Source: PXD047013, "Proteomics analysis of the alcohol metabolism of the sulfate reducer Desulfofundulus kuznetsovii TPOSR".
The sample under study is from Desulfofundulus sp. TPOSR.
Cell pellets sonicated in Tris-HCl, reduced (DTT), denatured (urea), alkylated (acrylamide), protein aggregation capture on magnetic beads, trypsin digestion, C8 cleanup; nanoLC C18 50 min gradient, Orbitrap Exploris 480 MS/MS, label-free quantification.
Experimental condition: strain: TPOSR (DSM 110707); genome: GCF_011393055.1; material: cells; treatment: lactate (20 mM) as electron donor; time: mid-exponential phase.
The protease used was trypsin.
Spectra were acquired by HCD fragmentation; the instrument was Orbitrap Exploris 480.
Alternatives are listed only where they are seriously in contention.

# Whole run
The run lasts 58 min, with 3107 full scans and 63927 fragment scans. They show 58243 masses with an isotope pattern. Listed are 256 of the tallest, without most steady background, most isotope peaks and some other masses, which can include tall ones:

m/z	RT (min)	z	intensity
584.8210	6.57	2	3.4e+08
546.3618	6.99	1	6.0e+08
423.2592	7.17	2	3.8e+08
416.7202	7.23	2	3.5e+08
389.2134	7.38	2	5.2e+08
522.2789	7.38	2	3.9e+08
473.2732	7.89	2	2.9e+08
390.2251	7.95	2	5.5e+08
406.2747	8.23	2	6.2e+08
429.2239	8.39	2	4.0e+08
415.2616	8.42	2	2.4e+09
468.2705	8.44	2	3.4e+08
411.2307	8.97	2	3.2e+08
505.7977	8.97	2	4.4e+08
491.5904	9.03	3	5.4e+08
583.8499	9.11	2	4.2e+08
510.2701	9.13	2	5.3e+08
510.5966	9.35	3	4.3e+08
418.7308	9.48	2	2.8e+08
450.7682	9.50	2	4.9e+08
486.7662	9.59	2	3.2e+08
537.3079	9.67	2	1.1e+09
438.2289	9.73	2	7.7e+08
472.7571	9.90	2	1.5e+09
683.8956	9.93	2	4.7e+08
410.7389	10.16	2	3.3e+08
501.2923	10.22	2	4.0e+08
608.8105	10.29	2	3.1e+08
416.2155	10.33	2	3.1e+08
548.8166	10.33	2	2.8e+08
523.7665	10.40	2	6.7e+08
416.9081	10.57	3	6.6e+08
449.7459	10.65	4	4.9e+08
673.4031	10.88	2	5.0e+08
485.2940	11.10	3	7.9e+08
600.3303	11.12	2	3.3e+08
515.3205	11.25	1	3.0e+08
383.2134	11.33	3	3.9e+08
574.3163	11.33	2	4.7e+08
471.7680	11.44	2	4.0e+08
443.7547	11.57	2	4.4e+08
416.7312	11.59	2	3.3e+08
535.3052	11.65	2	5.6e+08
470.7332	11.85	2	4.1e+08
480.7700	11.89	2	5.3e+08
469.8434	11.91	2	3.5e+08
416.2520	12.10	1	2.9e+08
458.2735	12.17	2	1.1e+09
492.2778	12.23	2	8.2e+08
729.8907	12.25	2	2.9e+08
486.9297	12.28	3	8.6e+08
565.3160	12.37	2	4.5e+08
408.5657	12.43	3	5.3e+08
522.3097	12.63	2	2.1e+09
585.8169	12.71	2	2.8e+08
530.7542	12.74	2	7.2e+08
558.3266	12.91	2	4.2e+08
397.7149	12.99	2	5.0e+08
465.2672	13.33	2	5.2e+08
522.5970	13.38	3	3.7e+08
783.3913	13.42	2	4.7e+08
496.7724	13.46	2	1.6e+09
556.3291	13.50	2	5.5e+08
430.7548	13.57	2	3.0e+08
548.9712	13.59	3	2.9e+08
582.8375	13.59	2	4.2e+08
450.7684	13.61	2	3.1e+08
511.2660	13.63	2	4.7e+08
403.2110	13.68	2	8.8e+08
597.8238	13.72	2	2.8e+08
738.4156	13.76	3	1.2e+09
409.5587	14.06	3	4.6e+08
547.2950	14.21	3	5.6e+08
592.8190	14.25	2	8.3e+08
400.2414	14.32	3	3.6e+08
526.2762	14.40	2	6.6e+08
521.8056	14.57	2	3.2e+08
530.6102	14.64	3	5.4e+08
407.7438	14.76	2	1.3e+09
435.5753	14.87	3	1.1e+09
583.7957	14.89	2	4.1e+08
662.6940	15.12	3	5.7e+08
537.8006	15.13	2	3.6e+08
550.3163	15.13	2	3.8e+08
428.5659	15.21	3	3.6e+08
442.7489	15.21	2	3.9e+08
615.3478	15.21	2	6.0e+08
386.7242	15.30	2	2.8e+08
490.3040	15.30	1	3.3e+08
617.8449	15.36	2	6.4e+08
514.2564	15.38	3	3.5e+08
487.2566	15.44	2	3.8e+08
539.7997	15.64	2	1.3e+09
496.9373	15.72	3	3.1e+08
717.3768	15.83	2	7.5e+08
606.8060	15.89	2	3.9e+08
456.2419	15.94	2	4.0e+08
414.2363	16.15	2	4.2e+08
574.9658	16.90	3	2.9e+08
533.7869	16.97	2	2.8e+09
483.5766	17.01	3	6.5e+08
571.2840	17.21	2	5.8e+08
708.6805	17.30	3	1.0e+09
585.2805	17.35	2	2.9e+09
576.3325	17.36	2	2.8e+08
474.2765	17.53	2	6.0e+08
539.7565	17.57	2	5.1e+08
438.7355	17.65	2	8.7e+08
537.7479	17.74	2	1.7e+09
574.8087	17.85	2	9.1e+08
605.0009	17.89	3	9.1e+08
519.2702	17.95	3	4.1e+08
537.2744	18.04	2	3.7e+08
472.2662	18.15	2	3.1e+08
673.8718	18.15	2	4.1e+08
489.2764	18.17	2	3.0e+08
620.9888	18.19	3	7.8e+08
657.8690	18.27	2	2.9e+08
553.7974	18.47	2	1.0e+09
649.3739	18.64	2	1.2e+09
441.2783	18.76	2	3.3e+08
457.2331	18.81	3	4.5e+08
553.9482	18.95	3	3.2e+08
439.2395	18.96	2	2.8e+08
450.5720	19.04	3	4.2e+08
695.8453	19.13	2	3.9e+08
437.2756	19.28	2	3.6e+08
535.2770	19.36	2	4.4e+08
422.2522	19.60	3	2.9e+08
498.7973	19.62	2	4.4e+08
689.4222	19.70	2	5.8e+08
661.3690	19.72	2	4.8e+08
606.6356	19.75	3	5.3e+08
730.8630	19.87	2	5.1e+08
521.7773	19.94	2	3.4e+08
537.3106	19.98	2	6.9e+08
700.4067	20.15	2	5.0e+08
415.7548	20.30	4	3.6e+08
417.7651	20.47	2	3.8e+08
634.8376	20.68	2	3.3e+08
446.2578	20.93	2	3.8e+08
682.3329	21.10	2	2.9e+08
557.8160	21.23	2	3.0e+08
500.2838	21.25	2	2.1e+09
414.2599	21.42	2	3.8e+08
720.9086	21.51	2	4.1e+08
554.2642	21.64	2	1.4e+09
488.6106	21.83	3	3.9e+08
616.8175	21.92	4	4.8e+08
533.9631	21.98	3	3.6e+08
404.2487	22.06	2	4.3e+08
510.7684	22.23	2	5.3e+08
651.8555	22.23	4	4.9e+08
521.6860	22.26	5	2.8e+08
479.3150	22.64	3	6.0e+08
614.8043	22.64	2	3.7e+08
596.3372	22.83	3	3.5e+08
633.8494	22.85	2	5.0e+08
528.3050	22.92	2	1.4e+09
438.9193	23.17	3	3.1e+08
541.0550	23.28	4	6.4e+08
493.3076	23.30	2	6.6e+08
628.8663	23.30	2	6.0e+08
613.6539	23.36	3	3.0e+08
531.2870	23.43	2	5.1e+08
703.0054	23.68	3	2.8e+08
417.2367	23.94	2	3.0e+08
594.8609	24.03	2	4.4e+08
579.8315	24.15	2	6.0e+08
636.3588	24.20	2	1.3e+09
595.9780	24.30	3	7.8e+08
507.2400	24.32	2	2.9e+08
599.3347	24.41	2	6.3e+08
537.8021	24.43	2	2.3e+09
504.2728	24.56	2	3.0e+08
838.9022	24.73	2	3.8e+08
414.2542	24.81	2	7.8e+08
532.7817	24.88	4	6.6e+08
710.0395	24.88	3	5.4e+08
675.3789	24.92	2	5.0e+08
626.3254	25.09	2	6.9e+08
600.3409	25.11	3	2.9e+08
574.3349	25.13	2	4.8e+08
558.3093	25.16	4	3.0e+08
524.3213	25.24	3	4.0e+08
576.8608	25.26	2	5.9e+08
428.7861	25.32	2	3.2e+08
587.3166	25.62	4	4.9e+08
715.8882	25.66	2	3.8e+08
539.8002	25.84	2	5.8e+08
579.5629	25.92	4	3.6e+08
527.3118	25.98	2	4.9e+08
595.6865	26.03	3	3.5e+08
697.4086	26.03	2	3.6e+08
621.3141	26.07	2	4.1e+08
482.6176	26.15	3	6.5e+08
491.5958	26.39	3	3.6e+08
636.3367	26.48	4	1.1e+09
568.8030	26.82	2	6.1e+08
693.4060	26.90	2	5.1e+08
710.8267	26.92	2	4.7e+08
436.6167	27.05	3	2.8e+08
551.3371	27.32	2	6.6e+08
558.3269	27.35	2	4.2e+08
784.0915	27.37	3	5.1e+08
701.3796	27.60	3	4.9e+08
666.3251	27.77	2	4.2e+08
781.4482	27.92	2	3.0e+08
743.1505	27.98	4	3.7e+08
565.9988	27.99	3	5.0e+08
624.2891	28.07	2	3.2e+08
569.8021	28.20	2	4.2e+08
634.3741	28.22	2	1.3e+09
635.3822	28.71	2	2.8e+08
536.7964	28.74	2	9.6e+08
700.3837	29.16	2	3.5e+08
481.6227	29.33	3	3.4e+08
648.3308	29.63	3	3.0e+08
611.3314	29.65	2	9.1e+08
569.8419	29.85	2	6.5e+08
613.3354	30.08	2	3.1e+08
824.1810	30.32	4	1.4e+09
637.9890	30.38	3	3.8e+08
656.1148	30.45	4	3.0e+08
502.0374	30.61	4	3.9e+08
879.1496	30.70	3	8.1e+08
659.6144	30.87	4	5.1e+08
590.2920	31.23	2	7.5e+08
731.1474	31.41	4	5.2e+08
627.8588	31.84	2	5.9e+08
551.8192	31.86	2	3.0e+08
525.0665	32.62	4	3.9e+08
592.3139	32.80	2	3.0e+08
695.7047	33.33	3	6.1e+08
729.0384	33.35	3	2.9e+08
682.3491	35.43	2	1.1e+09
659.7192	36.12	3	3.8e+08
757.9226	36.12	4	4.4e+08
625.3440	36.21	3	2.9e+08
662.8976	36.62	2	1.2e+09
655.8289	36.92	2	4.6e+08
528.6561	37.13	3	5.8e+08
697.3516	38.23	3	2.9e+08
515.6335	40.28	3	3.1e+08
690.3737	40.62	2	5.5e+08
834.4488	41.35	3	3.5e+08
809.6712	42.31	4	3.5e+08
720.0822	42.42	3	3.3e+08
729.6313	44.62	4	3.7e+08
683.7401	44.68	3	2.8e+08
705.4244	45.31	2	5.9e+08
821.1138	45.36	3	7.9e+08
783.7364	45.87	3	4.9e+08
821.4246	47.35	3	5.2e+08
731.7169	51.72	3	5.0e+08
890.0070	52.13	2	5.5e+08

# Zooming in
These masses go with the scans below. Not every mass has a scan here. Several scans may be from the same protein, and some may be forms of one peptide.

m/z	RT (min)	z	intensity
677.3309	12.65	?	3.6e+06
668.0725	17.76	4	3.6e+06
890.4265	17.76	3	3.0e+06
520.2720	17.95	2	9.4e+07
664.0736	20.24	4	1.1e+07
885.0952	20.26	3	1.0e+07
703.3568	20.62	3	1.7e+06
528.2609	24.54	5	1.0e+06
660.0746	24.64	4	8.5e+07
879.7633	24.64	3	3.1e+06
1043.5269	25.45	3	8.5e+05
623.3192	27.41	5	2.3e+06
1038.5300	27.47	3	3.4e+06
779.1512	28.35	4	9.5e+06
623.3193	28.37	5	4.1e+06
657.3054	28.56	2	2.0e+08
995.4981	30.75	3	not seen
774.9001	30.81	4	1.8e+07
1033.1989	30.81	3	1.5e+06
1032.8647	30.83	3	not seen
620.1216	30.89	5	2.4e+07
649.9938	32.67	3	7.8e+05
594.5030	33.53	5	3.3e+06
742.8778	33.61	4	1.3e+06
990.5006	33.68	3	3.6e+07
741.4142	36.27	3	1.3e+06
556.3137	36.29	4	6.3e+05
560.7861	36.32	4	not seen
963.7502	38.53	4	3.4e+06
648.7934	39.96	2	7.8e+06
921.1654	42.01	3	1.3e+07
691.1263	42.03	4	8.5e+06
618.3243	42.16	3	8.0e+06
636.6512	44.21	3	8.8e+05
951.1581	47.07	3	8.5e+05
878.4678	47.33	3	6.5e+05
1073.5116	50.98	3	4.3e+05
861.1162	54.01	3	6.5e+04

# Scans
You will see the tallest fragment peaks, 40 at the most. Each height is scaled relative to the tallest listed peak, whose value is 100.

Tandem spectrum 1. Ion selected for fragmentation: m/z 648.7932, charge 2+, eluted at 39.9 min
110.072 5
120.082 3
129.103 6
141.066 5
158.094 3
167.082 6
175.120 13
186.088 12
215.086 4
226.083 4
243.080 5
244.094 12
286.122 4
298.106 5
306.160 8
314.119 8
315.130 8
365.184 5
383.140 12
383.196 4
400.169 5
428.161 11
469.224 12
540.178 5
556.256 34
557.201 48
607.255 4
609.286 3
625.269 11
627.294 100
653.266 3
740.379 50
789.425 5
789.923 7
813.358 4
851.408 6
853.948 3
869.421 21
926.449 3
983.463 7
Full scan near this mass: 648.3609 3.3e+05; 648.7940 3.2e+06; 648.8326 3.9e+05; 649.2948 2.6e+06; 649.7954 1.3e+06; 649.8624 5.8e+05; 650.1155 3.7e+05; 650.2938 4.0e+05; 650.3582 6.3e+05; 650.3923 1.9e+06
Fragment matches: 175.120 [y1], 306.160 [y2], 469.224 [y3], 556.256 [y4], 627.294 [y5], 740.379 [y6], 869.421 [y7], 983.463 [y8], 243.080 [b2], 314.119 [b3], 428.161 [b4], 557.201 [b5], 158.094 [y1-17], 609.286 [y5-18], 851.408 [y7-18], 540.178 [b5-17], 653.266 [b6-17], 215.086 [a2], 286.122 [a3], 400.169 [a4], 186.088 [int(AN)], 226.083 [int(NE-18)], 244.094 [int(NE)], 315.130 [int(ANE)]
What it could be:
1) [Gln->pyro-Glu]-QMANEIASYMR 0.99

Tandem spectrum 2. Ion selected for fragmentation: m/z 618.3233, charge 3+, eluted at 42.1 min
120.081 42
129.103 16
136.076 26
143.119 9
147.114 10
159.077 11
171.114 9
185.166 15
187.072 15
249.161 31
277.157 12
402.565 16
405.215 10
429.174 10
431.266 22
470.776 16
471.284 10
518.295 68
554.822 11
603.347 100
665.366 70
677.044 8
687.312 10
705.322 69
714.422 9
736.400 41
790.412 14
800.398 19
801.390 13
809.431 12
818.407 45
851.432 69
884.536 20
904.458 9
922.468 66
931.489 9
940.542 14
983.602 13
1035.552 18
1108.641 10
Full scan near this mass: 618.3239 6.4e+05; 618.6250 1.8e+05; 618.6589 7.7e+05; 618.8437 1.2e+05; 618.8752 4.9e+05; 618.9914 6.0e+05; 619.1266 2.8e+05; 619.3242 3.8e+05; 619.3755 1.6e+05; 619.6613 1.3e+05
Fragment matches: 147.114 [y1], 431.266 [y4], 518.295 [y5], 665.366 [y6], 736.400 [y7], 851.432 [y8], 922.468 [y9], 1035.552 [y10], 277.157 [b2], 405.215 [b4], 705.322 [b7], 818.407 [b8], 931.489 [b9], 129.103 [y1-18], 904.458 [y9-18], 687.312 [b7-18], 800.398 [b8-18], 801.390 [b8-17], 249.161 [a2], 790.412 [a8], 159.077 [int(AD-28)], 187.072 [int(AD)], 120.081 [immonium F], 136.076 [immonium Y]
What it could be:
1) LYGAGQDLLADAFSGNIK 0.99

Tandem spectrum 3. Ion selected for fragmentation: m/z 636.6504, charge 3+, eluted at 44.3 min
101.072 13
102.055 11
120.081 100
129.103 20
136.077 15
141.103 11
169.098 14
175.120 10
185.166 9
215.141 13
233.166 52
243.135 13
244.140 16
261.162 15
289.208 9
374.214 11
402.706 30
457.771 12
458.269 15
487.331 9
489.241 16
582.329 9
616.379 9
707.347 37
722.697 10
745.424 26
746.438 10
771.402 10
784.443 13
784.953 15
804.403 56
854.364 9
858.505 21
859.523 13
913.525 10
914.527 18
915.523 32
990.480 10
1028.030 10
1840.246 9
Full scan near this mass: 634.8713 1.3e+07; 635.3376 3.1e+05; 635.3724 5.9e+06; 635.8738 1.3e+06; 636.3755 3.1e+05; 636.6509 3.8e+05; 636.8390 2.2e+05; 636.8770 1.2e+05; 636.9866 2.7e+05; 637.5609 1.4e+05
Fragment matches: 175.120 [y1], 374.214 [y3], 489.241 [y4], 707.347 [y6], 804.403 [y7], 402.706 [y7^2], 990.480 [y9], 771.402 [b7], 101.072 [immonium Q], 120.081 [immonium F]
What it could be:
1) LIGPQDFFADPAFDQAR 0.90

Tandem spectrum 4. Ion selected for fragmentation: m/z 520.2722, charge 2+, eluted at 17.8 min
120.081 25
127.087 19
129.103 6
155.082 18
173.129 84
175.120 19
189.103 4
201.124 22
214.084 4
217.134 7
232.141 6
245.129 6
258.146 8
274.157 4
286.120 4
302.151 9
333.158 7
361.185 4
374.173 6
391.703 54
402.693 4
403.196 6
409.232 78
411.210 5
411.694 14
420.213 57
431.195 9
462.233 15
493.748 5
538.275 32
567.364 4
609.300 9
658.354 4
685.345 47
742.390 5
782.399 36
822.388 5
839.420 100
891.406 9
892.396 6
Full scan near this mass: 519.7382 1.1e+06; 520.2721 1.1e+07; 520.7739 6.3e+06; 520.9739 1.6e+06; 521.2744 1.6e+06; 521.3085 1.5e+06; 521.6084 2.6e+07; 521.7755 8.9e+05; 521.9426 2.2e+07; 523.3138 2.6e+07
Fragment matches: 175.120 [y1], 409.232 [y3], 538.275 [y4], 685.345 [y5], 782.399 [y6], 391.703 [y6^2], 839.420 [y7], 420.213 [y7^2], 201.124 [b2], 258.146 [b3], 822.388 [y7-17], 411.210 [y7-18^2], 173.129 [a2], 127.087 [int(GP-28)], 155.082 [int(GP)], 217.134 [int(PF-28)], 245.129 [int(PF)], 302.151 [int(GPF)], 374.173 [int(PFE)], 431.195 [int(GPFE)], 120.081 [immonium F]
What it could be:
1) SLGPFEPHR 0.99

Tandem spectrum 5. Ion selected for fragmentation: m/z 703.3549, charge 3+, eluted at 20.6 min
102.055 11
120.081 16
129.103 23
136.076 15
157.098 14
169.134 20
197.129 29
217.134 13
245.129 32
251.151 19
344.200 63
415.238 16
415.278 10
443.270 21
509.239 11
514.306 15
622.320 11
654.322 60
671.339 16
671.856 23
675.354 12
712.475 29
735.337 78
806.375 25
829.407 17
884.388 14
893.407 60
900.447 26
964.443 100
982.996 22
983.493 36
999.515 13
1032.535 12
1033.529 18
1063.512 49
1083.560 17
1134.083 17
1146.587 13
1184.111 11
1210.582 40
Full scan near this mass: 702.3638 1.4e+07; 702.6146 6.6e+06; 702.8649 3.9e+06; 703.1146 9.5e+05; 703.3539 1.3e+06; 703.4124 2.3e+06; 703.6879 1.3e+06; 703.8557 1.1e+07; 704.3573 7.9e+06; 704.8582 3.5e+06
Fragment matches: 712.475 [y6], 251.151 [b2], 884.388 [b7], 129.103 [y1-18], 102.055 [immonium E], 136.076 [immonium Y]
What it could be:
1) LHLDEM[Oxidation]EYTTM[Oxidation]PQVLKK 0.60
2) something unlisted 0.40
Probably mixed in: VPFVASAPEAM[Oxidation]SGK (2+), giving 197.129 [b2], 344.200 [b3], 509.239 [y5], 514.306 [b5], 735.337 [y7], 806.375 [y8], 893.407 [y9], 964.443 [y10], 1063.512 [y11], 1210.582 [y12]

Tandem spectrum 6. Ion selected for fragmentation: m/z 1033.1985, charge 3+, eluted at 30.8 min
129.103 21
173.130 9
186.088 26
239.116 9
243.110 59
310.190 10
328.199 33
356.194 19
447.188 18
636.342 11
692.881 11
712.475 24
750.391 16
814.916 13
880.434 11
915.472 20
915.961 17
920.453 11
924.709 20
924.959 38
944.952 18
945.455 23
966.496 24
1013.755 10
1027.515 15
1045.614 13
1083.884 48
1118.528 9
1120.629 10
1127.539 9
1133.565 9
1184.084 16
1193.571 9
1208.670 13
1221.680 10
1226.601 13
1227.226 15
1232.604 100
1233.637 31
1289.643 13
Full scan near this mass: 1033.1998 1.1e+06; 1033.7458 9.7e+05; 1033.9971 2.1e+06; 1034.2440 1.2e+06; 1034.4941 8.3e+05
Fragment matches: 712.475 [y6], 1045.614 [y9], 1208.670 [y10], 1233.637 [y20^2], 636.342 [b11^2], 692.881 [b12^2], 750.391 [b13^2], 814.916 [b14^2], 880.434 [b15^2], 944.952 [b16^2], 1127.539 [b19^2], 129.103 [y1-18], 1289.643 [y21-17^2], 1118.528 [b19-18^2], 173.130 [a2], 945.455 [b16^2 M+1]
What it could be:
1) SLGPFEPHRLHLDEMEYTTMPQVLKK at M+1 0.90

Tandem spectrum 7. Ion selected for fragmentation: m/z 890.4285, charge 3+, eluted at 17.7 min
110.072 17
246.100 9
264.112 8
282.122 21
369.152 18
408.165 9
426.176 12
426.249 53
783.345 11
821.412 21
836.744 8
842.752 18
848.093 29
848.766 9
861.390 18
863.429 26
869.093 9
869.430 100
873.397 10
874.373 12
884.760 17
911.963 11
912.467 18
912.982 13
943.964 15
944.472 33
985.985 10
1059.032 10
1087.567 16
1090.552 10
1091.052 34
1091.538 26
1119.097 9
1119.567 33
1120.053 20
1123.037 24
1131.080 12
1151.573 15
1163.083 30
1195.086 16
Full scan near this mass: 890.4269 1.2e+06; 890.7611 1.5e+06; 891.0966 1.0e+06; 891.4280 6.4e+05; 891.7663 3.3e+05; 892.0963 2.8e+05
Fragment matches: 426.249 [y4], 943.964 [y17^2], 282.122 [b3], 369.152 [b4], 426.176 [b5], 783.345 [b8], 911.963 [y17-64^2], 264.112 [b3-18], 408.165 [b5-18], 861.390 [b17-17^2], 869.093 [p-64^3], 884.760 [p-17^3], 110.072 [immonium H], 912.467 [y17-64^2 M+1], 944.472 [y17^2 M+1]
What it could be:
1) GSHSGPLM[Oxidation]PVSM[Oxidation]QQATPSRFDGPPR 0.60
2) something unlisted 0.40

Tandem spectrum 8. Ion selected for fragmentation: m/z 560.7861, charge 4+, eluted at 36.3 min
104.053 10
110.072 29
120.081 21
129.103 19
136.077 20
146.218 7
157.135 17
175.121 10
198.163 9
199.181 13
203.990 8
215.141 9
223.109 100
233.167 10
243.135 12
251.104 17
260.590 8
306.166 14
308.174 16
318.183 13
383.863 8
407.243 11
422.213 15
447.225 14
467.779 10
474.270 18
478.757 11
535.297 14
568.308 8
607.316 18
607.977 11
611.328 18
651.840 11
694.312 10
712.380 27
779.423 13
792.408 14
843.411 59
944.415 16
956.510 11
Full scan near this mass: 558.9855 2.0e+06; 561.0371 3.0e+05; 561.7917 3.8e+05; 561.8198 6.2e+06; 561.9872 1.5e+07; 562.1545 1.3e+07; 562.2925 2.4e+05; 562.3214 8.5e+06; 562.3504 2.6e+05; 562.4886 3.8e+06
Fragment matches: 175.121 [y1], 474.270 [y4], 611.328 [y5], 306.166 [y5^2], 712.380 [y6], 843.411 [y7], 422.213 [y7^2], 956.510 [y8], 478.757 [y8^2], 535.297 [y9^2], 792.408 [y14^2], 607.316 [y16^3], 251.104 [b2], 944.415 [b9], 223.109 [a2], 215.141 [int(EL-28)], 243.135 [int(EL)], 308.174 [int(VAH)], 407.243 [int(VAHV)], 104.053 [immonium M], 110.072 [immonium H], 136.077 [immonium Y]
What it could be:
1) SYVAHVGDDINLIMTHELGR 0.99

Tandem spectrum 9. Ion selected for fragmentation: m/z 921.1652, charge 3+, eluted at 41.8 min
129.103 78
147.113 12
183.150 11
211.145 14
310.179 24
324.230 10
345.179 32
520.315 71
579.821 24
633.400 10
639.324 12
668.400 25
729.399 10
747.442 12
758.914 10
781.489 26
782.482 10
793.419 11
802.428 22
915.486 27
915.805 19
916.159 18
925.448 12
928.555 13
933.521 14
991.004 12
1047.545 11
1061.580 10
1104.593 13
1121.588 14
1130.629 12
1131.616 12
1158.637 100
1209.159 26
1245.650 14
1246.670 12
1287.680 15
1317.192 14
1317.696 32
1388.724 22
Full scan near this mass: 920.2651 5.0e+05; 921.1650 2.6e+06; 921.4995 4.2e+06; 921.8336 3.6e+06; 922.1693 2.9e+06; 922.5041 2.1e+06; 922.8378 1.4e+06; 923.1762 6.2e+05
Fragment matches: 147.113 [y1], 310.179 [y2], 520.315 [y4], 633.400 [y5], 747.442 [y6], 933.521 [y7], 1061.580 [y9], 1158.637 [y10], 579.821 [y10^2], 1287.680 [y11], 1388.724 [y12], 758.914 [y13^2], 991.004 [y17^2], 1047.545 [y18^2], 1209.159 [y21^2], 1317.192 [y23^2], 345.179 [b3], 668.400 [b6], 781.489 [b7], 928.555 [b8], 1130.629 [b10], 1245.650 [b11], 802.428 [b14^2], 1121.588 [b20^2], 129.103 [y1-18], 729.399 [b13-17^2], 793.419 [b14-18^2], 915.486 [p-17^3], 183.150 [int(PI-28)], 211.145 [int(PI)], 324.230 [int(PII)], 639.324 [int(PGAWNL)], 1317.696 [y23^2 M+1]
What it could be:
1) KSEPIIIFMADKTEPGAWNLPLYK 0.99

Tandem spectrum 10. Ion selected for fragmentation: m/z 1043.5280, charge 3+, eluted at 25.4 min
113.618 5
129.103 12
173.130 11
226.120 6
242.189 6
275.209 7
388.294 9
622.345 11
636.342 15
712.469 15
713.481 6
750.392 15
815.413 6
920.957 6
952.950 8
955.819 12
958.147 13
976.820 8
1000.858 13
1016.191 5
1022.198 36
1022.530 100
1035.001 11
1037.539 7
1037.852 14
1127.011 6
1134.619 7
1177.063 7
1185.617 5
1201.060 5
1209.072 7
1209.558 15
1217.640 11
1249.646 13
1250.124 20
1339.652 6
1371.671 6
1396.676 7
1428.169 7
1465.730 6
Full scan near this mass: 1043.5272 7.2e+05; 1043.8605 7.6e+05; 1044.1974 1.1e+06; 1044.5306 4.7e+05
Fragment matches: 275.209 [y2], 388.294 [y3], 712.469 [y6], 815.413 [y13^2], 1249.646 [y20^2], 976.820 [y24^3], 1134.619 [b10], 636.342 [b11^2], 750.392 [b13^2], 952.950 [b16^2], 1209.072 [b20^2], 129.103 [y1-18], 920.957 [y15-17^2], 1217.640 [y20-64^2], 1127.011 [b19-17^2], 173.130 [a2], 1022.198 [p-64^3], 1037.539 [p-18^3], 1037.852 [p-17^3], 1022.530 [p-64^3 M+1]
What it could be:
1) SLGPFEPHRLHLDEM[Oxidation]EYTTM[Oxidation]PQVLKK 0.90

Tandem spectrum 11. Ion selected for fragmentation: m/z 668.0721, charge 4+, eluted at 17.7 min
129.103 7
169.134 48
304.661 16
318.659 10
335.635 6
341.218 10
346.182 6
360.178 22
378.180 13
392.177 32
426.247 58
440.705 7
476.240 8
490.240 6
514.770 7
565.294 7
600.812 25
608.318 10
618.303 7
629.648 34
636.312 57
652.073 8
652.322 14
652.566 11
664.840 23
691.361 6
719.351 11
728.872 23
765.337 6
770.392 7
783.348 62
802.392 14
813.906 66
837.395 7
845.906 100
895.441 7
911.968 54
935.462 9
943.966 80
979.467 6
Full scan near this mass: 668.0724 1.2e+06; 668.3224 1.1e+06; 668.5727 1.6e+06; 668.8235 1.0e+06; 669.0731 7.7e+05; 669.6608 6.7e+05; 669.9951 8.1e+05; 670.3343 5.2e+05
Fragment matches: 426.247 [y4], 514.770 [y9^2], 565.294 [y10^2], 600.812 [y11^2], 664.840 [y12^2], 728.872 [y13^2], 802.392 [y14^2], 845.906 [y15^2], 895.441 [y16^2], 943.966 [y17^2], 629.648 [y17^3], 636.312 [b7], 318.659 [b7^2], 783.348 [b8], 392.177 [b8^2], 440.705 [b9^2], 979.467 [b10], 490.240 [b10^2], 770.392 [y14-64^2], 813.906 [y15-64^2], 837.395 [y15-17^2], 911.968 [y17-64^2], 935.462 [y17-17^2], 618.303 [b7-18], 719.351 [b8-64], 765.337 [b8-18], 608.318 [a7], 652.073 [p-64^4], 652.322 [p-64^4 M+1]
What it could be:
1) GSHSGPLM[Oxidation]PVSM[Oxidation]QQATPSRFDGPPR 0.90

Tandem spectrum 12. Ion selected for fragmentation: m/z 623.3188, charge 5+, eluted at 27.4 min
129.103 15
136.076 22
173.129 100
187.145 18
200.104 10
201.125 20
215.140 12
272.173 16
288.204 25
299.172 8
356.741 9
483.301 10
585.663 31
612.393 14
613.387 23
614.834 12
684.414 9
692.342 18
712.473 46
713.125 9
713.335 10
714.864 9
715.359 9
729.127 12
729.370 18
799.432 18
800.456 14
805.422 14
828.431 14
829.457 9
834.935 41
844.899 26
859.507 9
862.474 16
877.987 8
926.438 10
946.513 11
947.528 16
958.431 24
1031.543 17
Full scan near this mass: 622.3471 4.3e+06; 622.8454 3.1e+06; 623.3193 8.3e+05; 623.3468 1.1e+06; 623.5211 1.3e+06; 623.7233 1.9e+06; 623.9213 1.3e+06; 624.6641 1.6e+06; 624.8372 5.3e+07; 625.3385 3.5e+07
Fragment matches: 712.473 [y6], 356.741 [y6^2], 859.507 [y7], 201.125 [b2], 129.103 [y1-18], 173.129 [a2], 136.076 [immonium Y]
What it could be:
1) SLGPFEPHRLHLDEMEYTTM[Oxidation]PQVLKK 0.50
2) SLGPFEPHRLHLDEM[Oxidation]EYTTMPQVLKK 0.10
3) something unlisted 0.40
Localization is not certain.

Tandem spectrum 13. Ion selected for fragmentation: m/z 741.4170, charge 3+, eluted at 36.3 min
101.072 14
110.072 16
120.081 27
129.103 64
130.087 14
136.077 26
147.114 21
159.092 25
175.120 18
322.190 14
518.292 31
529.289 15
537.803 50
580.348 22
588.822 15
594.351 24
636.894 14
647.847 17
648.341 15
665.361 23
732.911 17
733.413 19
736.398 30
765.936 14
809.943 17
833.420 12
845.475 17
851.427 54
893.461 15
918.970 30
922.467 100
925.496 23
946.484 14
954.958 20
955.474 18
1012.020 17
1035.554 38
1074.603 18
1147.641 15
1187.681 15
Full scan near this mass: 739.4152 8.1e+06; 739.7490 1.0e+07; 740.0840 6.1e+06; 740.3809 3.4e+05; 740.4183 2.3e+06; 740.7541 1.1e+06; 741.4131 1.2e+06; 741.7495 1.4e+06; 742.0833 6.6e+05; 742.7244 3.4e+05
Against scan 2, the neutral mass is about 369.28 Da heavier. Recurring here: that scan's y1, y5, y6, y7, y8, y9 and y10. Shifted by that mass: that scan's b7 to 1074.603 (b10 here), b8 to 1187.681 (b11 here).
Fragment matches: 147.114 [y1], 518.292 [y5], 665.361 [y6], 736.398 [y7], 851.427 [y8], 922.467 [y9], 1035.554 [y10], 1074.603 [b10], 537.803 [b10^2], 1187.681 [b11], 594.351 [b11^2], 129.103 [y1-18], 130.087 [y1-17], 648.341 [y6-17], 833.420 [y8-18], 529.289 [b10-17^2], 101.072 [immonium Q], 120.081 [immonium F], 136.077 [immonium Y]
What it could be:
1) KLKLYGAGQDLLADAFSGNIK 0.90

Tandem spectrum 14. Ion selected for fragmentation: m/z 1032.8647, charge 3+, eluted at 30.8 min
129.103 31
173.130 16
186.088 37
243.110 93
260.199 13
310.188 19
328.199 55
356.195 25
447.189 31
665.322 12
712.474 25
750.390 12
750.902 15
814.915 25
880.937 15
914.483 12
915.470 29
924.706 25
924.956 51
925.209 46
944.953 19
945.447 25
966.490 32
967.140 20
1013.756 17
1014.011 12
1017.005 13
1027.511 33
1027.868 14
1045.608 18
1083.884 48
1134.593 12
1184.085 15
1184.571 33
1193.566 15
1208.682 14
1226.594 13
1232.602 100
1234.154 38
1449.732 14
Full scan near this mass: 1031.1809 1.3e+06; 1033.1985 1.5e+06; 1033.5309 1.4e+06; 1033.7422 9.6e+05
Fragment matches: 712.474 [y6], 1045.608 [y9], 1208.682 [y10], 1134.593 [b10], 750.390 [b13^2], 814.915 [b14^2], 944.953 [b16^2], 129.103 [y1-18], 173.130 [a2], 945.447 [b16^2 M+1]
What it could be:
1) SLGPFEPHRLHLDEMEYTTMPQVLKK 0.60
2) something unlisted 0.40

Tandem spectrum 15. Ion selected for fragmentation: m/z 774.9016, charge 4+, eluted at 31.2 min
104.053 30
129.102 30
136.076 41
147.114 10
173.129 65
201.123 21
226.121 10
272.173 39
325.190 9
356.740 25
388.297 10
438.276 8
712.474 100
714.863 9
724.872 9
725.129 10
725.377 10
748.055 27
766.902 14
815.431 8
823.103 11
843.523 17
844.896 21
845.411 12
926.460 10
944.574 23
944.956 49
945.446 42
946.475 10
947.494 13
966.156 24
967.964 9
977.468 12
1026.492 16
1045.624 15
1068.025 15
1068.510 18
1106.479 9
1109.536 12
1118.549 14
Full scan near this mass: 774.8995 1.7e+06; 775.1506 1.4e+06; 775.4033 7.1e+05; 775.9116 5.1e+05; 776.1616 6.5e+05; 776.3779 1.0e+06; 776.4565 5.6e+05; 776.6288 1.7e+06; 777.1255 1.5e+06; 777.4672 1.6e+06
Against scan 10, this peptide measures about 31.98 Da lighter. Recurring here: scan 10's y3 and y6. Moved by the same mass, divided by the ion's charge: scan 10's y24^3 to 966.156.
Fragment matches: 147.114 [y1], 388.297 [y3], 712.474 [y6], 356.740 [y6^2], 843.523 [y7], 944.574 [y8], 1045.624 [y9], 966.156 [y24^3], 724.872 [y24^4], 201.123 [b2], 944.956 [b16^2], 1026.492 [b17^2], 129.102 [y1-18], 1068.025 [b18-18^2], 1068.510 [b18-17^2], 1118.549 [b19-18^2], 173.129 [a2], 226.121 [int(PQ)], 325.190 [int(PQV)], 438.276 [int(PQVL)], 104.053 [immonium M], 136.076 [immonium Y], 725.129 [y24^4 M+1], 725.377 [y24^4 M+2]
What it could be:
1) SLGPFEPHRLHLDEMEYTTMPQVLKK 0.90

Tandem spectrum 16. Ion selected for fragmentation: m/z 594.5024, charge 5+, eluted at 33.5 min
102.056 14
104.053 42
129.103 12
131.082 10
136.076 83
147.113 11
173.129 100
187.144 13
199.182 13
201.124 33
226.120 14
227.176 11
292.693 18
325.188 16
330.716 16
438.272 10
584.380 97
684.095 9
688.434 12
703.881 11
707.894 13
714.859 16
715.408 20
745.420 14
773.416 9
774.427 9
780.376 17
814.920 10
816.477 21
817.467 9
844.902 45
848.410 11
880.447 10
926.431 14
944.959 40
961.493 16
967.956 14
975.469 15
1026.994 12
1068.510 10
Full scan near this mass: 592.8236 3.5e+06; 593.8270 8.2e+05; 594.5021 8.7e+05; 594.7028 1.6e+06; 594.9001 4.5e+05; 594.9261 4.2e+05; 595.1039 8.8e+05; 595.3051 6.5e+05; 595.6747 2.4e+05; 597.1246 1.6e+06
Against scan 15, the neutral mass is about 128.10 Da lighter. The peaks in common include scan 15's b2, b16^2 and y1. Shifted by that mass, divided by the ion's charge: scan 15's y6 to 584.380 (y5 here), y6^2 to 292.693 (y5^2 here), y8 to 816.477 (y7 here).
Fragment matches: 147.113 [y1], 584.380 [y5], 292.693 [y5^2], 816.477 [y7], 201.124 [b2], 814.920 [b14^2], 880.447 [b15^2], 944.959 [b16^2], 129.103 [y1-18], 1068.510 [b18-17^2], 173.129 [a2], 226.120 [int(PQ)], 325.188 [int(PQV)], 438.272 [int(PQVL)], 102.056 [immonium E], 104.053 [immonium M], 136.076 [immonium Y]
What it could be:
1) SLGPFEPHRLHLDEMEYTTMPQVLK 0.90

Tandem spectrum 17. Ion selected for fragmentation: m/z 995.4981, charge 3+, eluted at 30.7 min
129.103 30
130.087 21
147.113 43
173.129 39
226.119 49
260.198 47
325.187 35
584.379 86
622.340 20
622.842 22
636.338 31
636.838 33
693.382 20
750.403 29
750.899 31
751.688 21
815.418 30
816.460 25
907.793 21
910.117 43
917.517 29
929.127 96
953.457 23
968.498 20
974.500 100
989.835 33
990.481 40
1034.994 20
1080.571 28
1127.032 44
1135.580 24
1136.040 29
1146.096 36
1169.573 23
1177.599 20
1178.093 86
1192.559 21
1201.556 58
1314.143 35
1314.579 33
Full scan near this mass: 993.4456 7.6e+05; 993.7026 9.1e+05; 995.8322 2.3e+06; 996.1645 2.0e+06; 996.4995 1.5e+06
Relative to scan 16, the neutral mass is about 16.00 Da heavier. The peaks in common include that scan's y1, y5 and y7.
Fragment matches: 147.113 [y1], 260.198 [y2], 584.379 [y5], 816.460 [y7], 917.517 [y8], 1080.571 [y9], 1177.599 [y19^2], 636.338 [b11^2], 129.103 [y1-18], 130.087 [y1-17], 1127.032 [b19-17^2], 173.129 [a2], 325.187 [int(PQV)], 636.838 [b11^2 M+1]
What it could be:
1) SLGPFEPHRLHLDEM[Oxidation]EYTTMPQVLK 0.90

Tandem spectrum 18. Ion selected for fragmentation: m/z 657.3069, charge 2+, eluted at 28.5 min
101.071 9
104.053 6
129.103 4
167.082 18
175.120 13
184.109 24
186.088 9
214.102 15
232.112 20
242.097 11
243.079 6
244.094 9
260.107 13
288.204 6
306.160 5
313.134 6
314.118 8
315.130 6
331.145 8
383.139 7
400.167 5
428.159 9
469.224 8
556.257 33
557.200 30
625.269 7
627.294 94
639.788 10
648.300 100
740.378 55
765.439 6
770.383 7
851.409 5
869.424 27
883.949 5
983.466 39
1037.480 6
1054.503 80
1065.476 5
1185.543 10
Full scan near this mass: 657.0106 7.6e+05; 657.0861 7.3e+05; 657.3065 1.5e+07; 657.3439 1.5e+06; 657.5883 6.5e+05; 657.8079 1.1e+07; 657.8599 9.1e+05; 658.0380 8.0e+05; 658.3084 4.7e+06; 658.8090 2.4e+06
Compared with scan 1, this peptide measures about 17.03 Da heavier. Shared peaks include scan 1's y1, y2, y3, y4, y5, y6, y7 and y8. Moved by the same mass: that scan's b2 to 260.107, b3 to 331.145.
Fragment matches: 175.120 [y1], 306.160 [y2], 469.224 [y3], 556.257 [y4], 627.294 [y5], 740.378 [y6], 869.424 [y7], 983.466 [y8], 1054.503 [y9], 1185.543 [y10], 260.107 [b2], 331.145 [b3], 851.409 [y7-18], 1037.480 [y9-17], 242.097 [b2-18], 243.079 [b2-17], 313.134 [b3-18], 314.118 [b3-17], 428.159 [b4-17], 557.200 [b5-17], 101.071 [a1], 232.112 [a2], 648.300 [p-18^2], 186.088 [int(AN)], 244.094 [int(NE)], 315.130 [int(ANE)], 104.053 [immonium M]
What it could be:
1) QMANEIASYMR 0.99

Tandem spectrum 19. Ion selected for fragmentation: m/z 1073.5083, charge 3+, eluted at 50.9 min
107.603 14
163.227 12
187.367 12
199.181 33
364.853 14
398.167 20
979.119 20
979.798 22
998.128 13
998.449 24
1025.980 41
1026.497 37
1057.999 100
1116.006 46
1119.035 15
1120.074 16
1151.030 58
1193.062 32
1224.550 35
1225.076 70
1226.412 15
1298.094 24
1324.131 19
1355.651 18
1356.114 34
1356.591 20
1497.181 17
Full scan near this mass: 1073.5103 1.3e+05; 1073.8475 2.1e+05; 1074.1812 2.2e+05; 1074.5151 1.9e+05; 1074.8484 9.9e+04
Fragment matches: 1057.999 [y18^2], 1151.030 [y20^2], 1224.550 [y21^2], 1298.094 [y22^2], 199.181 [a2], 398.167 [int(GPQD)]
What it could be:
1) LIGPQDFFADPAFDQARQM[Oxidation]ANEIASYMR 0.35
2) LIGPQDFFADPAFDQARQMANEIASYM[Oxidation]R 0.25
3) something unlisted 0.40
Localization is not certain.

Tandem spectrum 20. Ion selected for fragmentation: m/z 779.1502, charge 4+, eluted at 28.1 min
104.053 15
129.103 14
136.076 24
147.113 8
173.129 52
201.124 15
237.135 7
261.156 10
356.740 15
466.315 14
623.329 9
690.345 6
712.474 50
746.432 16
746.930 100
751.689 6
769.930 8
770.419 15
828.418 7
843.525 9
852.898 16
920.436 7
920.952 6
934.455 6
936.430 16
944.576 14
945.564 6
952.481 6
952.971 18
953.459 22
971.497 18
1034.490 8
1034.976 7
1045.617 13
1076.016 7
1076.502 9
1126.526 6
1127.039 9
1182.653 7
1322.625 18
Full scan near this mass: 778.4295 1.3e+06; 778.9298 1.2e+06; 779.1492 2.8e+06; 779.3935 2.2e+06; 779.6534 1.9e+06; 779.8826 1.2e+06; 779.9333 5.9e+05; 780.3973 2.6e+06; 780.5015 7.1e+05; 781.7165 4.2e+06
Fragment matches: 147.113 [y1], 712.474 [y6], 356.740 [y6^2], 843.525 [y7], 944.576 [y8], 1045.617 [y9], 952.481 [y23^3], 971.497 [y24^3], 201.124 [b2], 952.971 [b16^2], 1034.490 [b17^2], 129.103 [y1-18], 1076.016 [b18-18^2], 1076.502 [b18-17^2], 1126.526 [b19-18^2], 1127.039 [b19-17^2], 173.129 [a2], 104.053 [immonium M], 136.076 [immonium Y]
What it could be:
1) SLGPFEPHRLHLDEM[Oxidation]EYTTMPQVLKK at M+1 0.90

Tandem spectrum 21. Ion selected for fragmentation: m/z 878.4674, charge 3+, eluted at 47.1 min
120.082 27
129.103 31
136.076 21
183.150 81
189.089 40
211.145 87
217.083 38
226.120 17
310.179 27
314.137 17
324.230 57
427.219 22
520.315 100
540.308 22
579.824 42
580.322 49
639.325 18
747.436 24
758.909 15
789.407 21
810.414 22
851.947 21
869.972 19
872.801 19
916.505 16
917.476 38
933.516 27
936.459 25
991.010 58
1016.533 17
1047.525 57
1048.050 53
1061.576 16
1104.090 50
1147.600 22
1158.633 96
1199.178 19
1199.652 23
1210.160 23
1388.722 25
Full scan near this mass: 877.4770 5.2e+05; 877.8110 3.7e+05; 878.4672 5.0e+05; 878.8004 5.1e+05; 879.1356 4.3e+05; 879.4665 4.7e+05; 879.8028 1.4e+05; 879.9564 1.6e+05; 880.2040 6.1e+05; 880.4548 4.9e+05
Relative to scan 9, this peptide measures about 128.09 Da lighter. Shared peaks include scan 9's y7, y9, y10, y10^2, y12, y13^2, y17^2 and y18^2. Shifted by that mass: scan 9's b3 to 217.083 (b2 here), b6 to 540.308 (b5 here).
Fragment matches: 310.179 [y2], 520.315 [y4], 747.436 [y6], 933.516 [y7], 1061.576 [y9], 1158.633 [y10], 579.824 [y10^2], 1388.722 [y12], 758.909 [y13^2], 851.947 [y15^2], 917.476 [y16^2], 991.010 [y17^2], 1047.525 [y18^2], 1104.090 [y19^2], 217.083 [b2], 314.137 [b3], 427.219 [b4], 540.308 [b5], 129.103 [y1-18], 916.505 [y7-17], 189.089 [a2], 872.801 [p-17^3], 183.150 [int(PI-28)], 211.145 [int(PI)], 226.120 [int(PGA)], 324.230 [int(PII)], 639.325 [int(PGAWNL)], 120.082 [immonium F], 136.076 [immonium Y], 580.322 [y10^2 M+1]
What it could be:
1) SEPIIIFMADKTEPGAWNLPLYK 0.99

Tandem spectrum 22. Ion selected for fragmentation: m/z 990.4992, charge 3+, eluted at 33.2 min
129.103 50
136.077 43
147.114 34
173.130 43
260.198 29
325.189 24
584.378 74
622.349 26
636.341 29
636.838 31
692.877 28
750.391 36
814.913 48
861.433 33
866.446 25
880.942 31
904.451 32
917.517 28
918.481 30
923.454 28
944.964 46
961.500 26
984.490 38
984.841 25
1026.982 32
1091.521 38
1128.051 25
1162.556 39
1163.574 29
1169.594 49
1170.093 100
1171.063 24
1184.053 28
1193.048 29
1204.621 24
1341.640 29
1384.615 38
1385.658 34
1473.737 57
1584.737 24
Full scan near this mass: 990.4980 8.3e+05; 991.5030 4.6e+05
Fragment matches: 147.114 [y1], 260.198 [y2], 584.378 [y5], 917.517 [y8], 1584.737 [y13], 1169.594 [y19^2], 904.451 [y22^3], 636.341 [b11^2], 692.877 [b12^2], 750.391 [b13^2], 814.913 [b14^2], 944.964 [b16^2], 1193.048 [b20^2], 129.103 [y1-18], 1184.053 [b20-18^2], 173.130 [a2], 984.490 [p-17^3], 325.189 [int(PQV)], 136.077 [immonium Y], 636.838 [b11^2 M+1], 1170.093 [y19^2 M+1]
What it could be:
1) SLGPFEPHRLHLDEMEYTTMPQVLK at M+1 0.90

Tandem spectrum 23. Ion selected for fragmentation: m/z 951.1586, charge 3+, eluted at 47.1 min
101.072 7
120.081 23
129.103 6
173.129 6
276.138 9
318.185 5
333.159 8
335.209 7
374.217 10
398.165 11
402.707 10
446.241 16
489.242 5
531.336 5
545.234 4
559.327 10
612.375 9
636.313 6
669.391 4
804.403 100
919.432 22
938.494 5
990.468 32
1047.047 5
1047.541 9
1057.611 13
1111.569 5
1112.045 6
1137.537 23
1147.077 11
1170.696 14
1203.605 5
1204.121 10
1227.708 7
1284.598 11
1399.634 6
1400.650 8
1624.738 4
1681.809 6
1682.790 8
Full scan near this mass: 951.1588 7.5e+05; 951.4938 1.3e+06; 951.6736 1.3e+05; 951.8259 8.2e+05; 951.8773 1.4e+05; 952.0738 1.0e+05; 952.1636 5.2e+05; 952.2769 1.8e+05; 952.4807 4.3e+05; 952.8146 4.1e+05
Relative to scan 3, this peptide measures about 943.52 Da heavier. Shared peaks include that scan's y3, y4, y7, y7^2 and y9.
Fragment matches: 374.217 [y3], 489.242 [y4], 636.313 [y5], 804.403 [y7], 402.707 [y7^2], 919.432 [y8], 990.468 [y9], 1137.537 [y10], 1284.598 [y11], 1399.634 [y12], 1624.738 [y14], 1047.047 [y19^2], 1111.569 [y20^2], 1147.077 [y21^2], 1203.605 [y22^2], 318.185 [b3], 446.241 [b4], 559.327 [b5], 1057.611 [b10], 1170.696 [b11], 1227.708 [b12], 531.336 [a5], 276.138 [int(FQ)], 333.159 [int(GFQ)], 101.072 [immonium Q], 120.081 [immonium F], 1047.541 [y19^2 M+1]
What it could be:
1) LGFQLAEGKLIGPQDFFADPAFDQAR 0.99

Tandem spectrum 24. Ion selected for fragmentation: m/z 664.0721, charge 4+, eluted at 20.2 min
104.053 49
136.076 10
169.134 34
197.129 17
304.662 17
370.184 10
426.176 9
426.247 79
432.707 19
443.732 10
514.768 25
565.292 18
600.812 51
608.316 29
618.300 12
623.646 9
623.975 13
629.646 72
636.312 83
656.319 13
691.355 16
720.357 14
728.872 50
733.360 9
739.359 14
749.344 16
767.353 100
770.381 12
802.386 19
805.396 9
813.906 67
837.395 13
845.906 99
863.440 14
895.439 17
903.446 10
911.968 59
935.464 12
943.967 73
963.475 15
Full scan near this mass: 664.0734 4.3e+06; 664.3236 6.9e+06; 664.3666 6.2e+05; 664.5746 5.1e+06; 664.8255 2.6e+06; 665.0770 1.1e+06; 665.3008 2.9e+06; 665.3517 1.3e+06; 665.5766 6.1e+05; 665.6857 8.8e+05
Relative to scan 11, the neutral mass is about 16.00 Da lighter. Shared peaks include scan 11's y10^2, y11^2, y13^2, y14^2, y15^2, y16^2, y17^2 and y17^3. Shifted by that mass, divided by the ion's charge: scan 11's b8 to 767.353, b9^2 to 432.707, b10 to 963.475.
Fragment matches: 426.247 [y4], 514.768 [y9^2], 565.292 [y10^2], 600.812 [y11^2], 728.872 [y13^2], 802.386 [y14^2], 845.906 [y15^2], 895.439 [y16^2], 943.967 [y17^2], 629.646 [y17^3], 426.176 [b5], 636.312 [b7], 767.353 [b8], 432.707 [b9^2], 963.475 [b10], 720.357 [y13-17^2], 813.906 [y15-64^2], 837.395 [y15-17^2], 863.440 [y16-64^2], 911.968 [y17-64^2], 618.300 [b7-18], 749.344 [b8-18], 608.316 [a7], 739.359 [a8], 169.134 [int(PV-28)], 197.129 [int(PV)], 104.053 [immonium M]
What it could be:
1) GSHSGPLMPVSM[Oxidation]QQATPSRFDGPPR 0.90

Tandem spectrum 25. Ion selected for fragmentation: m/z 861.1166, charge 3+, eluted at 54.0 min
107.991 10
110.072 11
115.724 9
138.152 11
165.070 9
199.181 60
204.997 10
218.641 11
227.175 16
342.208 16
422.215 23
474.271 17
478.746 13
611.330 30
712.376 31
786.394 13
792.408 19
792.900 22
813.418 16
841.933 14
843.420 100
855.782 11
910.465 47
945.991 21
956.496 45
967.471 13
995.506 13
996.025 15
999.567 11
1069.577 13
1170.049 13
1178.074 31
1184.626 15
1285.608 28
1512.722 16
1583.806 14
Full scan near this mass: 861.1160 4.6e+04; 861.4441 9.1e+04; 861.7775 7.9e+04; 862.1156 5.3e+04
Relative to scan 8, the neutral mass is about 341.21 Da heavier. Recurring here: scan 8's y4, y5, y6, y7, y7^2, y8, y8^2 and y14^2. Shifted by that mass: that scan's b9 to 1285.608 (b12 here).
Fragment matches: 474.271 [y4], 611.330 [y5], 712.376 [y6], 843.420 [y7], 422.215 [y7^2], 956.496 [y8], 478.746 [y8^2], 1069.577 [y9], 1583.806 [y14], 792.408 [y14^2], 841.933 [y15^2], 910.465 [y16^2], 945.991 [y17^2], 995.506 [y18^2], 1178.074 [y21^2], 227.175 [b2], 342.208 [b3], 1285.608 [b12], 1512.722 [b14], 813.418 [b15^2], 199.181 [a2], 110.072 [immonium H]
What it could be:
1) LIDSYVAHVGDDINLIMTHELGR 0.99

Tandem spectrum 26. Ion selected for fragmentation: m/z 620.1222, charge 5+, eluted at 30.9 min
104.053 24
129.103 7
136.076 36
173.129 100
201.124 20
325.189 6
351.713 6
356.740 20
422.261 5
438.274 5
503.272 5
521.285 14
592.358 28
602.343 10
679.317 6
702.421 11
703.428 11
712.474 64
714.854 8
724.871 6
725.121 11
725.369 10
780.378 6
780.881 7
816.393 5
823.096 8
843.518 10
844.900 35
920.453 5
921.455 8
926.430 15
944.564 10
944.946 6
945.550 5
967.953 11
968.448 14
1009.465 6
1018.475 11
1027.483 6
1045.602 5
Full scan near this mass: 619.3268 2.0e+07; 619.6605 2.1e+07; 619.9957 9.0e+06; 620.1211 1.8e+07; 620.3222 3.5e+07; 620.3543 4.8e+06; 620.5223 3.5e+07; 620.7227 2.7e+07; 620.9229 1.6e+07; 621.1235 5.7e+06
The same neutral mass as scan 15, in a different charge state and at about the same time. Recurring here: that scan's b2, y6, y6^2, y7, y8 and y9.
Fragment matches: 712.474 [y6], 356.740 [y6^2], 843.518 [y7], 422.261 [y7^2], 944.564 [y8], 1045.602 [y9], 201.124 [b2], 129.103 [y1-18], 173.129 [a2], 325.189 [int(PQV)], 438.274 [int(PQVL)], 104.053 [immonium M], 136.076 [immonium Y]
What it could be:
1) SLGPFEPHRLHLDEMEYTTMPQVLKK 0.60
2) something unlisted 0.40

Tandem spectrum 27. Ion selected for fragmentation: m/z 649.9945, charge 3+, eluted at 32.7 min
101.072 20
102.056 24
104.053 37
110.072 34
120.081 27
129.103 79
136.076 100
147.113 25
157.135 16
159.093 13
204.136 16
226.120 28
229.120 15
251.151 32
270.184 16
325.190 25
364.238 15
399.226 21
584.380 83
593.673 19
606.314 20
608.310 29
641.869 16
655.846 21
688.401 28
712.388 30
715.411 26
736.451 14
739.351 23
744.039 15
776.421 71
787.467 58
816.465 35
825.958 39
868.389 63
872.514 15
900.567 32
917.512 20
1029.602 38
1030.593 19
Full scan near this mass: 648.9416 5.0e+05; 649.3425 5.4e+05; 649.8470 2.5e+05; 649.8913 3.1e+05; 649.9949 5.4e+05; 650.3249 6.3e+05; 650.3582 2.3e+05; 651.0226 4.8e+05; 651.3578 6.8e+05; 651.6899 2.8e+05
Compared with scan 16, the neutral mass is about 1020.51 Da lighter. Recurring here: scan 16's y1, y5 and y7.
Fragment matches: 147.113 [y1], 584.380 [y5], 715.411 [y6], 816.465 [y7], 917.512 [y8], 251.151 [b2], 364.238 [b3], 608.310 [b5], 739.351 [b6], 868.389 [b7], 129.103 [y1-18], 226.120 [int(PQ)], 229.120 [int(LD)], 325.190 [int(PQV)], 101.072 [immonium Q], 102.056 [immonium E], 104.053 [immonium M], 110.072 [immonium H], 136.076 [immonium Y]
What it could be:
1) LHLDEMEYTTMPQVLK 0.99
Probably mixed in: LGVEIVTNAVVGK (2+), giving 204.136 [y2], 270.184 [b3], 399.226 [b4], 688.401 [y7], 787.467 [y8], 1029.602 [y10]

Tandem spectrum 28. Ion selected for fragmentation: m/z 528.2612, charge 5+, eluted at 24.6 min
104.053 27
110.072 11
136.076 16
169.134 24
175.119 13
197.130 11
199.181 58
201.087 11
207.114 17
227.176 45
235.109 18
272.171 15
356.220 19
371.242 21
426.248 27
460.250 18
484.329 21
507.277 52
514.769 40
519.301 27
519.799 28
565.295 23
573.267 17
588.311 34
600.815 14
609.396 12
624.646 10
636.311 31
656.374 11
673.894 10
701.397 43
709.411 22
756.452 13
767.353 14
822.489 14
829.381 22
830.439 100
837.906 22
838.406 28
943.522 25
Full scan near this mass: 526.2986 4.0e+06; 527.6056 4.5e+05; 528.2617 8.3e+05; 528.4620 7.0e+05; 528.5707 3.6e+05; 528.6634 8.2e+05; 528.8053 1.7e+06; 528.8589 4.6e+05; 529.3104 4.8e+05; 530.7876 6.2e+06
Compared with scan 24, this peptide measures about 15.99 Da lighter. Recurring here: that scan's b7, b8, y4, y9^2, y10^2 and y11^2. Shifted by that mass, divided by the ion's charge: that scan's y15^2 to 837.906.
Fragment matches: 175.119 [y1], 272.171 [y2], 426.248 [y4], 514.769 [y9^2], 565.295 [y10^2], 600.815 [y11^2], 837.906 [y15^2], 636.311 [b7], 767.353 [b8], 104.053 [immonium M], 110.072 [immonium H], 838.406 [y15^2 M+1]
What it could be:
1) GSHSGPLMPVSMQQATPSRFDGPPR 0.90

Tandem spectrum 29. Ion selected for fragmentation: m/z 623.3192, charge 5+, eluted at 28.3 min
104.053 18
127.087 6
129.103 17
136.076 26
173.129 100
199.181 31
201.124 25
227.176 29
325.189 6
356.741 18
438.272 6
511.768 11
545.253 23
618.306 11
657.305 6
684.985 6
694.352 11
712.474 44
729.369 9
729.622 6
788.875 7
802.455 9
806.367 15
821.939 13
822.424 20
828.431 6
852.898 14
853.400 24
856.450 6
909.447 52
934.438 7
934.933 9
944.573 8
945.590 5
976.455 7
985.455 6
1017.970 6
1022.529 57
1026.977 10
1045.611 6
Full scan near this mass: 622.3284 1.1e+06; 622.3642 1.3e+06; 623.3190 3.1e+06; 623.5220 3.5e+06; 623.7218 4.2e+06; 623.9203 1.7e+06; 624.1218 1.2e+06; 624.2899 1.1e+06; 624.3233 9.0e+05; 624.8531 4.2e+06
Compared with scan 15, this peptide measures about 15.98 Da heavier. Recurring here: that scan's b2, y6, y6^2 and y9.
Fragment matches: 712.474 [y6], 356.741 [y6^2], 1045.611 [y9], 201.124 [b2], 129.103 [y1-18], 173.129 [a2], 325.189 [int(PQV)], 438.272 [int(PQVL)], 104.053 [immonium M], 136.076 [immonium Y]
What it could be:
1) SLGPFEPHRLHLDEM[Oxidation]EYTTMPQVLKK 0.60
2) something unlisted 0.40

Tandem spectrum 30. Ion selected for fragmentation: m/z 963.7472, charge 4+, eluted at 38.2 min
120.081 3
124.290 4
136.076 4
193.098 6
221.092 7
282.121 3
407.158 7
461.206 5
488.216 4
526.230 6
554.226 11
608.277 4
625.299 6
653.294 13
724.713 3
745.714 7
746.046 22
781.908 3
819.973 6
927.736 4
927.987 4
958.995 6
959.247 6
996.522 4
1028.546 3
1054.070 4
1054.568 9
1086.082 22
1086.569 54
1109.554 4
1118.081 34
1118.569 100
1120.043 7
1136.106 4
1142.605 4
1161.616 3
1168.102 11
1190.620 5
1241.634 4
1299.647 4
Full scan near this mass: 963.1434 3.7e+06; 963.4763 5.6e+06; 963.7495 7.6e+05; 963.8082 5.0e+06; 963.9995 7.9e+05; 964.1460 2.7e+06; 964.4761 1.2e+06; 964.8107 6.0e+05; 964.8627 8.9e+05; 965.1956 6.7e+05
Fragment matches: -
What it could be: no peptide assigned

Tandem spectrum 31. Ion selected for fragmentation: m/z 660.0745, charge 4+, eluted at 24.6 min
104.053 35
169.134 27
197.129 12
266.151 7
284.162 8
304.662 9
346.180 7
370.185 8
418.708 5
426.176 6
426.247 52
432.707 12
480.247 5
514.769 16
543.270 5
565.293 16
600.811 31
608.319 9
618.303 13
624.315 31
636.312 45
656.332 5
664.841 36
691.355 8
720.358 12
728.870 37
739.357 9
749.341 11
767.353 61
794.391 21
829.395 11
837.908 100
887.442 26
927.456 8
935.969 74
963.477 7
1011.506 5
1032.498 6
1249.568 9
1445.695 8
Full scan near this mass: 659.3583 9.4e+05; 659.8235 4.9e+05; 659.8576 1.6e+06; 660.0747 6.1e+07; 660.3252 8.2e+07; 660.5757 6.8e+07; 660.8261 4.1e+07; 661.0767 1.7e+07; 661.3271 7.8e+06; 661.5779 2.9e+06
Same neutral mass as scan 28, at another charge and at about the same time. Recurring here: that scan's b7, b8, y4, y9^2, y10^2, y11^2 and y15^2.
Fragment matches: 426.247 [y4], 514.769 [y9^2], 565.293 [y10^2], 600.811 [y11^2], 664.841 [y12^2], 728.870 [y13^2], 794.391 [y14^2], 837.908 [y15^2], 887.442 [y16^2], 935.969 [y17^2], 624.315 [y17^3], 426.176 [b5], 636.312 [b7], 767.353 [b8], 432.707 [b9^2], 963.477 [b10], 1011.506 [y9-17], 656.332 [y12-17^2], 720.358 [y13-17^2], 829.395 [y15-17^2], 927.456 [y17-17^2], 618.303 [b7-18], 749.341 [b8-18], 1032.498 [b11-18], 608.319 [a7], 739.357 [a8], 169.134 [int(PV-28)], 197.129 [int(PV)], 266.151 [int(PVS-18)], 284.162 [int(PVS)], 104.053 [immonium M]
What it could be:
1) GSHSGPLMPVSMQQATPSRFDGPPR 0.99

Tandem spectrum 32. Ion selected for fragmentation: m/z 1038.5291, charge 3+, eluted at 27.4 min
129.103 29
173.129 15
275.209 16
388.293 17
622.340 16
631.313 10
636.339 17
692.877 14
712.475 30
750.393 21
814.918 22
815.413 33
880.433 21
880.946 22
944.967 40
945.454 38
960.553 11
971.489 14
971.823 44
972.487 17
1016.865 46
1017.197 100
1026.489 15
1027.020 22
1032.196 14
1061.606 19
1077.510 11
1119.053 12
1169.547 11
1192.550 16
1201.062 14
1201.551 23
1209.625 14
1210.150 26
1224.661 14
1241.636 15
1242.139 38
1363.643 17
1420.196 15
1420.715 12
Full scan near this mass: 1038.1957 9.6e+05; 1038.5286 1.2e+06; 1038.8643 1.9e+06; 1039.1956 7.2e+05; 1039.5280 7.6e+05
Fragment matches: 275.209 [y2], 388.293 [y3], 712.475 [y6], 960.553 [y8], 1061.606 [y9], 1224.661 [y10], 1241.636 [y20^2], 971.489 [y24^3], 631.313 [b6], 636.339 [b11^2], 692.877 [b12^2], 750.393 [b13^2], 814.918 [b14^2], 880.433 [b15^2], 944.967 [b16^2], 1026.489 [b17^2], 1201.062 [b20^2], 129.103 [y1-18], 1192.550 [b20-17^2], 173.129 [a2], 1016.865 [p-64^3], 1032.196 [p-18^3], 815.413 [b14^2 M+1], 971.823 [y24^3 M+1], 1017.197 [p-64^3 M+1], 1242.139 [y20^2 M+1]
What it could be:
1) SLGPFEPHRLHLDEMEYTTM[Oxidation]PQVLKK at M+1 0.90

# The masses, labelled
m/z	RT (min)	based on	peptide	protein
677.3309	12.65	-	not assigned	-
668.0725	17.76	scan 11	GSHSGPLM[Oxidation]PVSM[Oxidation]QQATPSRFDGPPR	fbp
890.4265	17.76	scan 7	GSHSGPLM[Oxidation]PVSM[Oxidation]QQATPSRFDGPPR (uncertain)	fbp, if the peptide is right
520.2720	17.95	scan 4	SLGPFEPHR	fbp
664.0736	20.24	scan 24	GSHSGPLMPVSM[Oxidation]QQATPSRFDGPPR	fbp
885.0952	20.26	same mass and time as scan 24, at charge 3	GSHSGPLMPVSM[Oxidation]QQATPSRFDGPPR	fbp
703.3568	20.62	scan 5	LHLDEM[Oxidation]EYTTM[Oxidation]PQVLKK (uncertain)	fbp, if the peptide is right
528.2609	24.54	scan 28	GSHSGPLMPVSMQQATPSRFDGPPR	fbp
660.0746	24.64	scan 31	GSHSGPLMPVSMQQATPSRFDGPPR	fbp
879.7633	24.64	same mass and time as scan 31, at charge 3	GSHSGPLMPVSMQQATPSRFDGPPR	fbp
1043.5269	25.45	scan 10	SLGPFEPHRLHLDEM[Oxidation]EYTTM[Oxidation]PQVLKK	fbp
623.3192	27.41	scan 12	SLGPFEPHRLHLDEMEYTTM[Oxidation]PQVLKK (uncertain)	fbp, if the peptide is right
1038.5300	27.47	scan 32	SLGPFEPHRLHLDEMEYTTM[Oxidation]PQVLKK at M+1	fbp
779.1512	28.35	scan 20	SLGPFEPHRLHLDEM[Oxidation]EYTTMPQVLKK at M+1	fbp
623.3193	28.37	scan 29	SLGPFEPHRLHLDEM[Oxidation]EYTTMPQVLKK (uncertain)	fbp, if the peptide is right
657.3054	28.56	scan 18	QMANEIASYMR	fbp
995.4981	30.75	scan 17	SLGPFEPHRLHLDEM[Oxidation]EYTTMPQVLK	fbp
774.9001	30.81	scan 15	SLGPFEPHRLHLDEMEYTTMPQVLKK	fbp
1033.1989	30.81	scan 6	SLGPFEPHRLHLDEMEYTTMPQVLKK at M+1	fbp
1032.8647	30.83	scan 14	SLGPFEPHRLHLDEMEYTTMPQVLKK (uncertain)	fbp, if the peptide is right
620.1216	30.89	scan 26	SLGPFEPHRLHLDEMEYTTMPQVLKK (uncertain)	fbp, if the peptide is right
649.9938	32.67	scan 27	LHLDEMEYTTMPQVLK	fbp
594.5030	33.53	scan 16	SLGPFEPHRLHLDEMEYTTMPQVLK	fbp
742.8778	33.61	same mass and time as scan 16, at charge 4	SLGPFEPHRLHLDEMEYTTMPQVLK	fbp
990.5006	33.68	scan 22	SLGPFEPHRLHLDEMEYTTMPQVLK at M+1	fbp
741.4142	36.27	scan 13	KLKLYGAGQDLLADAFSGNIK	fbp
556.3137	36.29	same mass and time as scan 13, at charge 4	KLKLYGAGQDLLADAFSGNIK	fbp
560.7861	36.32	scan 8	SYVAHVGDDINLIMTHELGR	fbp
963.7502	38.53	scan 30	not assigned	-
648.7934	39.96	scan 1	[Gln->pyro-Glu]-QMANEIASYMR	fbp
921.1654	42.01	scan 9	KSEPIIIFMADKTEPGAWNLPLYK	fbp
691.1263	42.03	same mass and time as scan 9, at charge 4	KSEPIIIFMADKTEPGAWNLPLYK	fbp
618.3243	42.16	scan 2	LYGAGQDLLADAFSGNIK	fbp
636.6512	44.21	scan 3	LIGPQDFFADPAFDQAR	fbp
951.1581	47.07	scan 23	LGFQLAEGKLIGPQDFFADPAFDQAR	fbp
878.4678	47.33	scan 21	SEPIIIFMADKTEPGAWNLPLYK	fbp
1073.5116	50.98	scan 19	LIGPQDFFADPAFDQARQM[Oxidation]ANEIASYMR (only a guess)	fbp, if the peptide is right
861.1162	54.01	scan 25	LIDSYVAHVGDDINLIMTHELGR	fbp

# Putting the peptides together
- Scans 1, 2, 3, 4, 6, 8, 9, 10, 11, 13, 15, 16, 17, 18, 20, 21, 22, 23, 24, 25, 27, 28, 31 and 32: 14 peptides of Fructose-1,6-bisphosphate aldolase/phosphatase (fbp, A0A1M6EZI1, Desulfofundulus thermosubterraneus). These scans cover residues 41-63, 85-105, 120-143, 265-289 and 293-355 of its 364 residues. Scans 5, 7, 12, 14, 19, 26 and 29 may belong here too.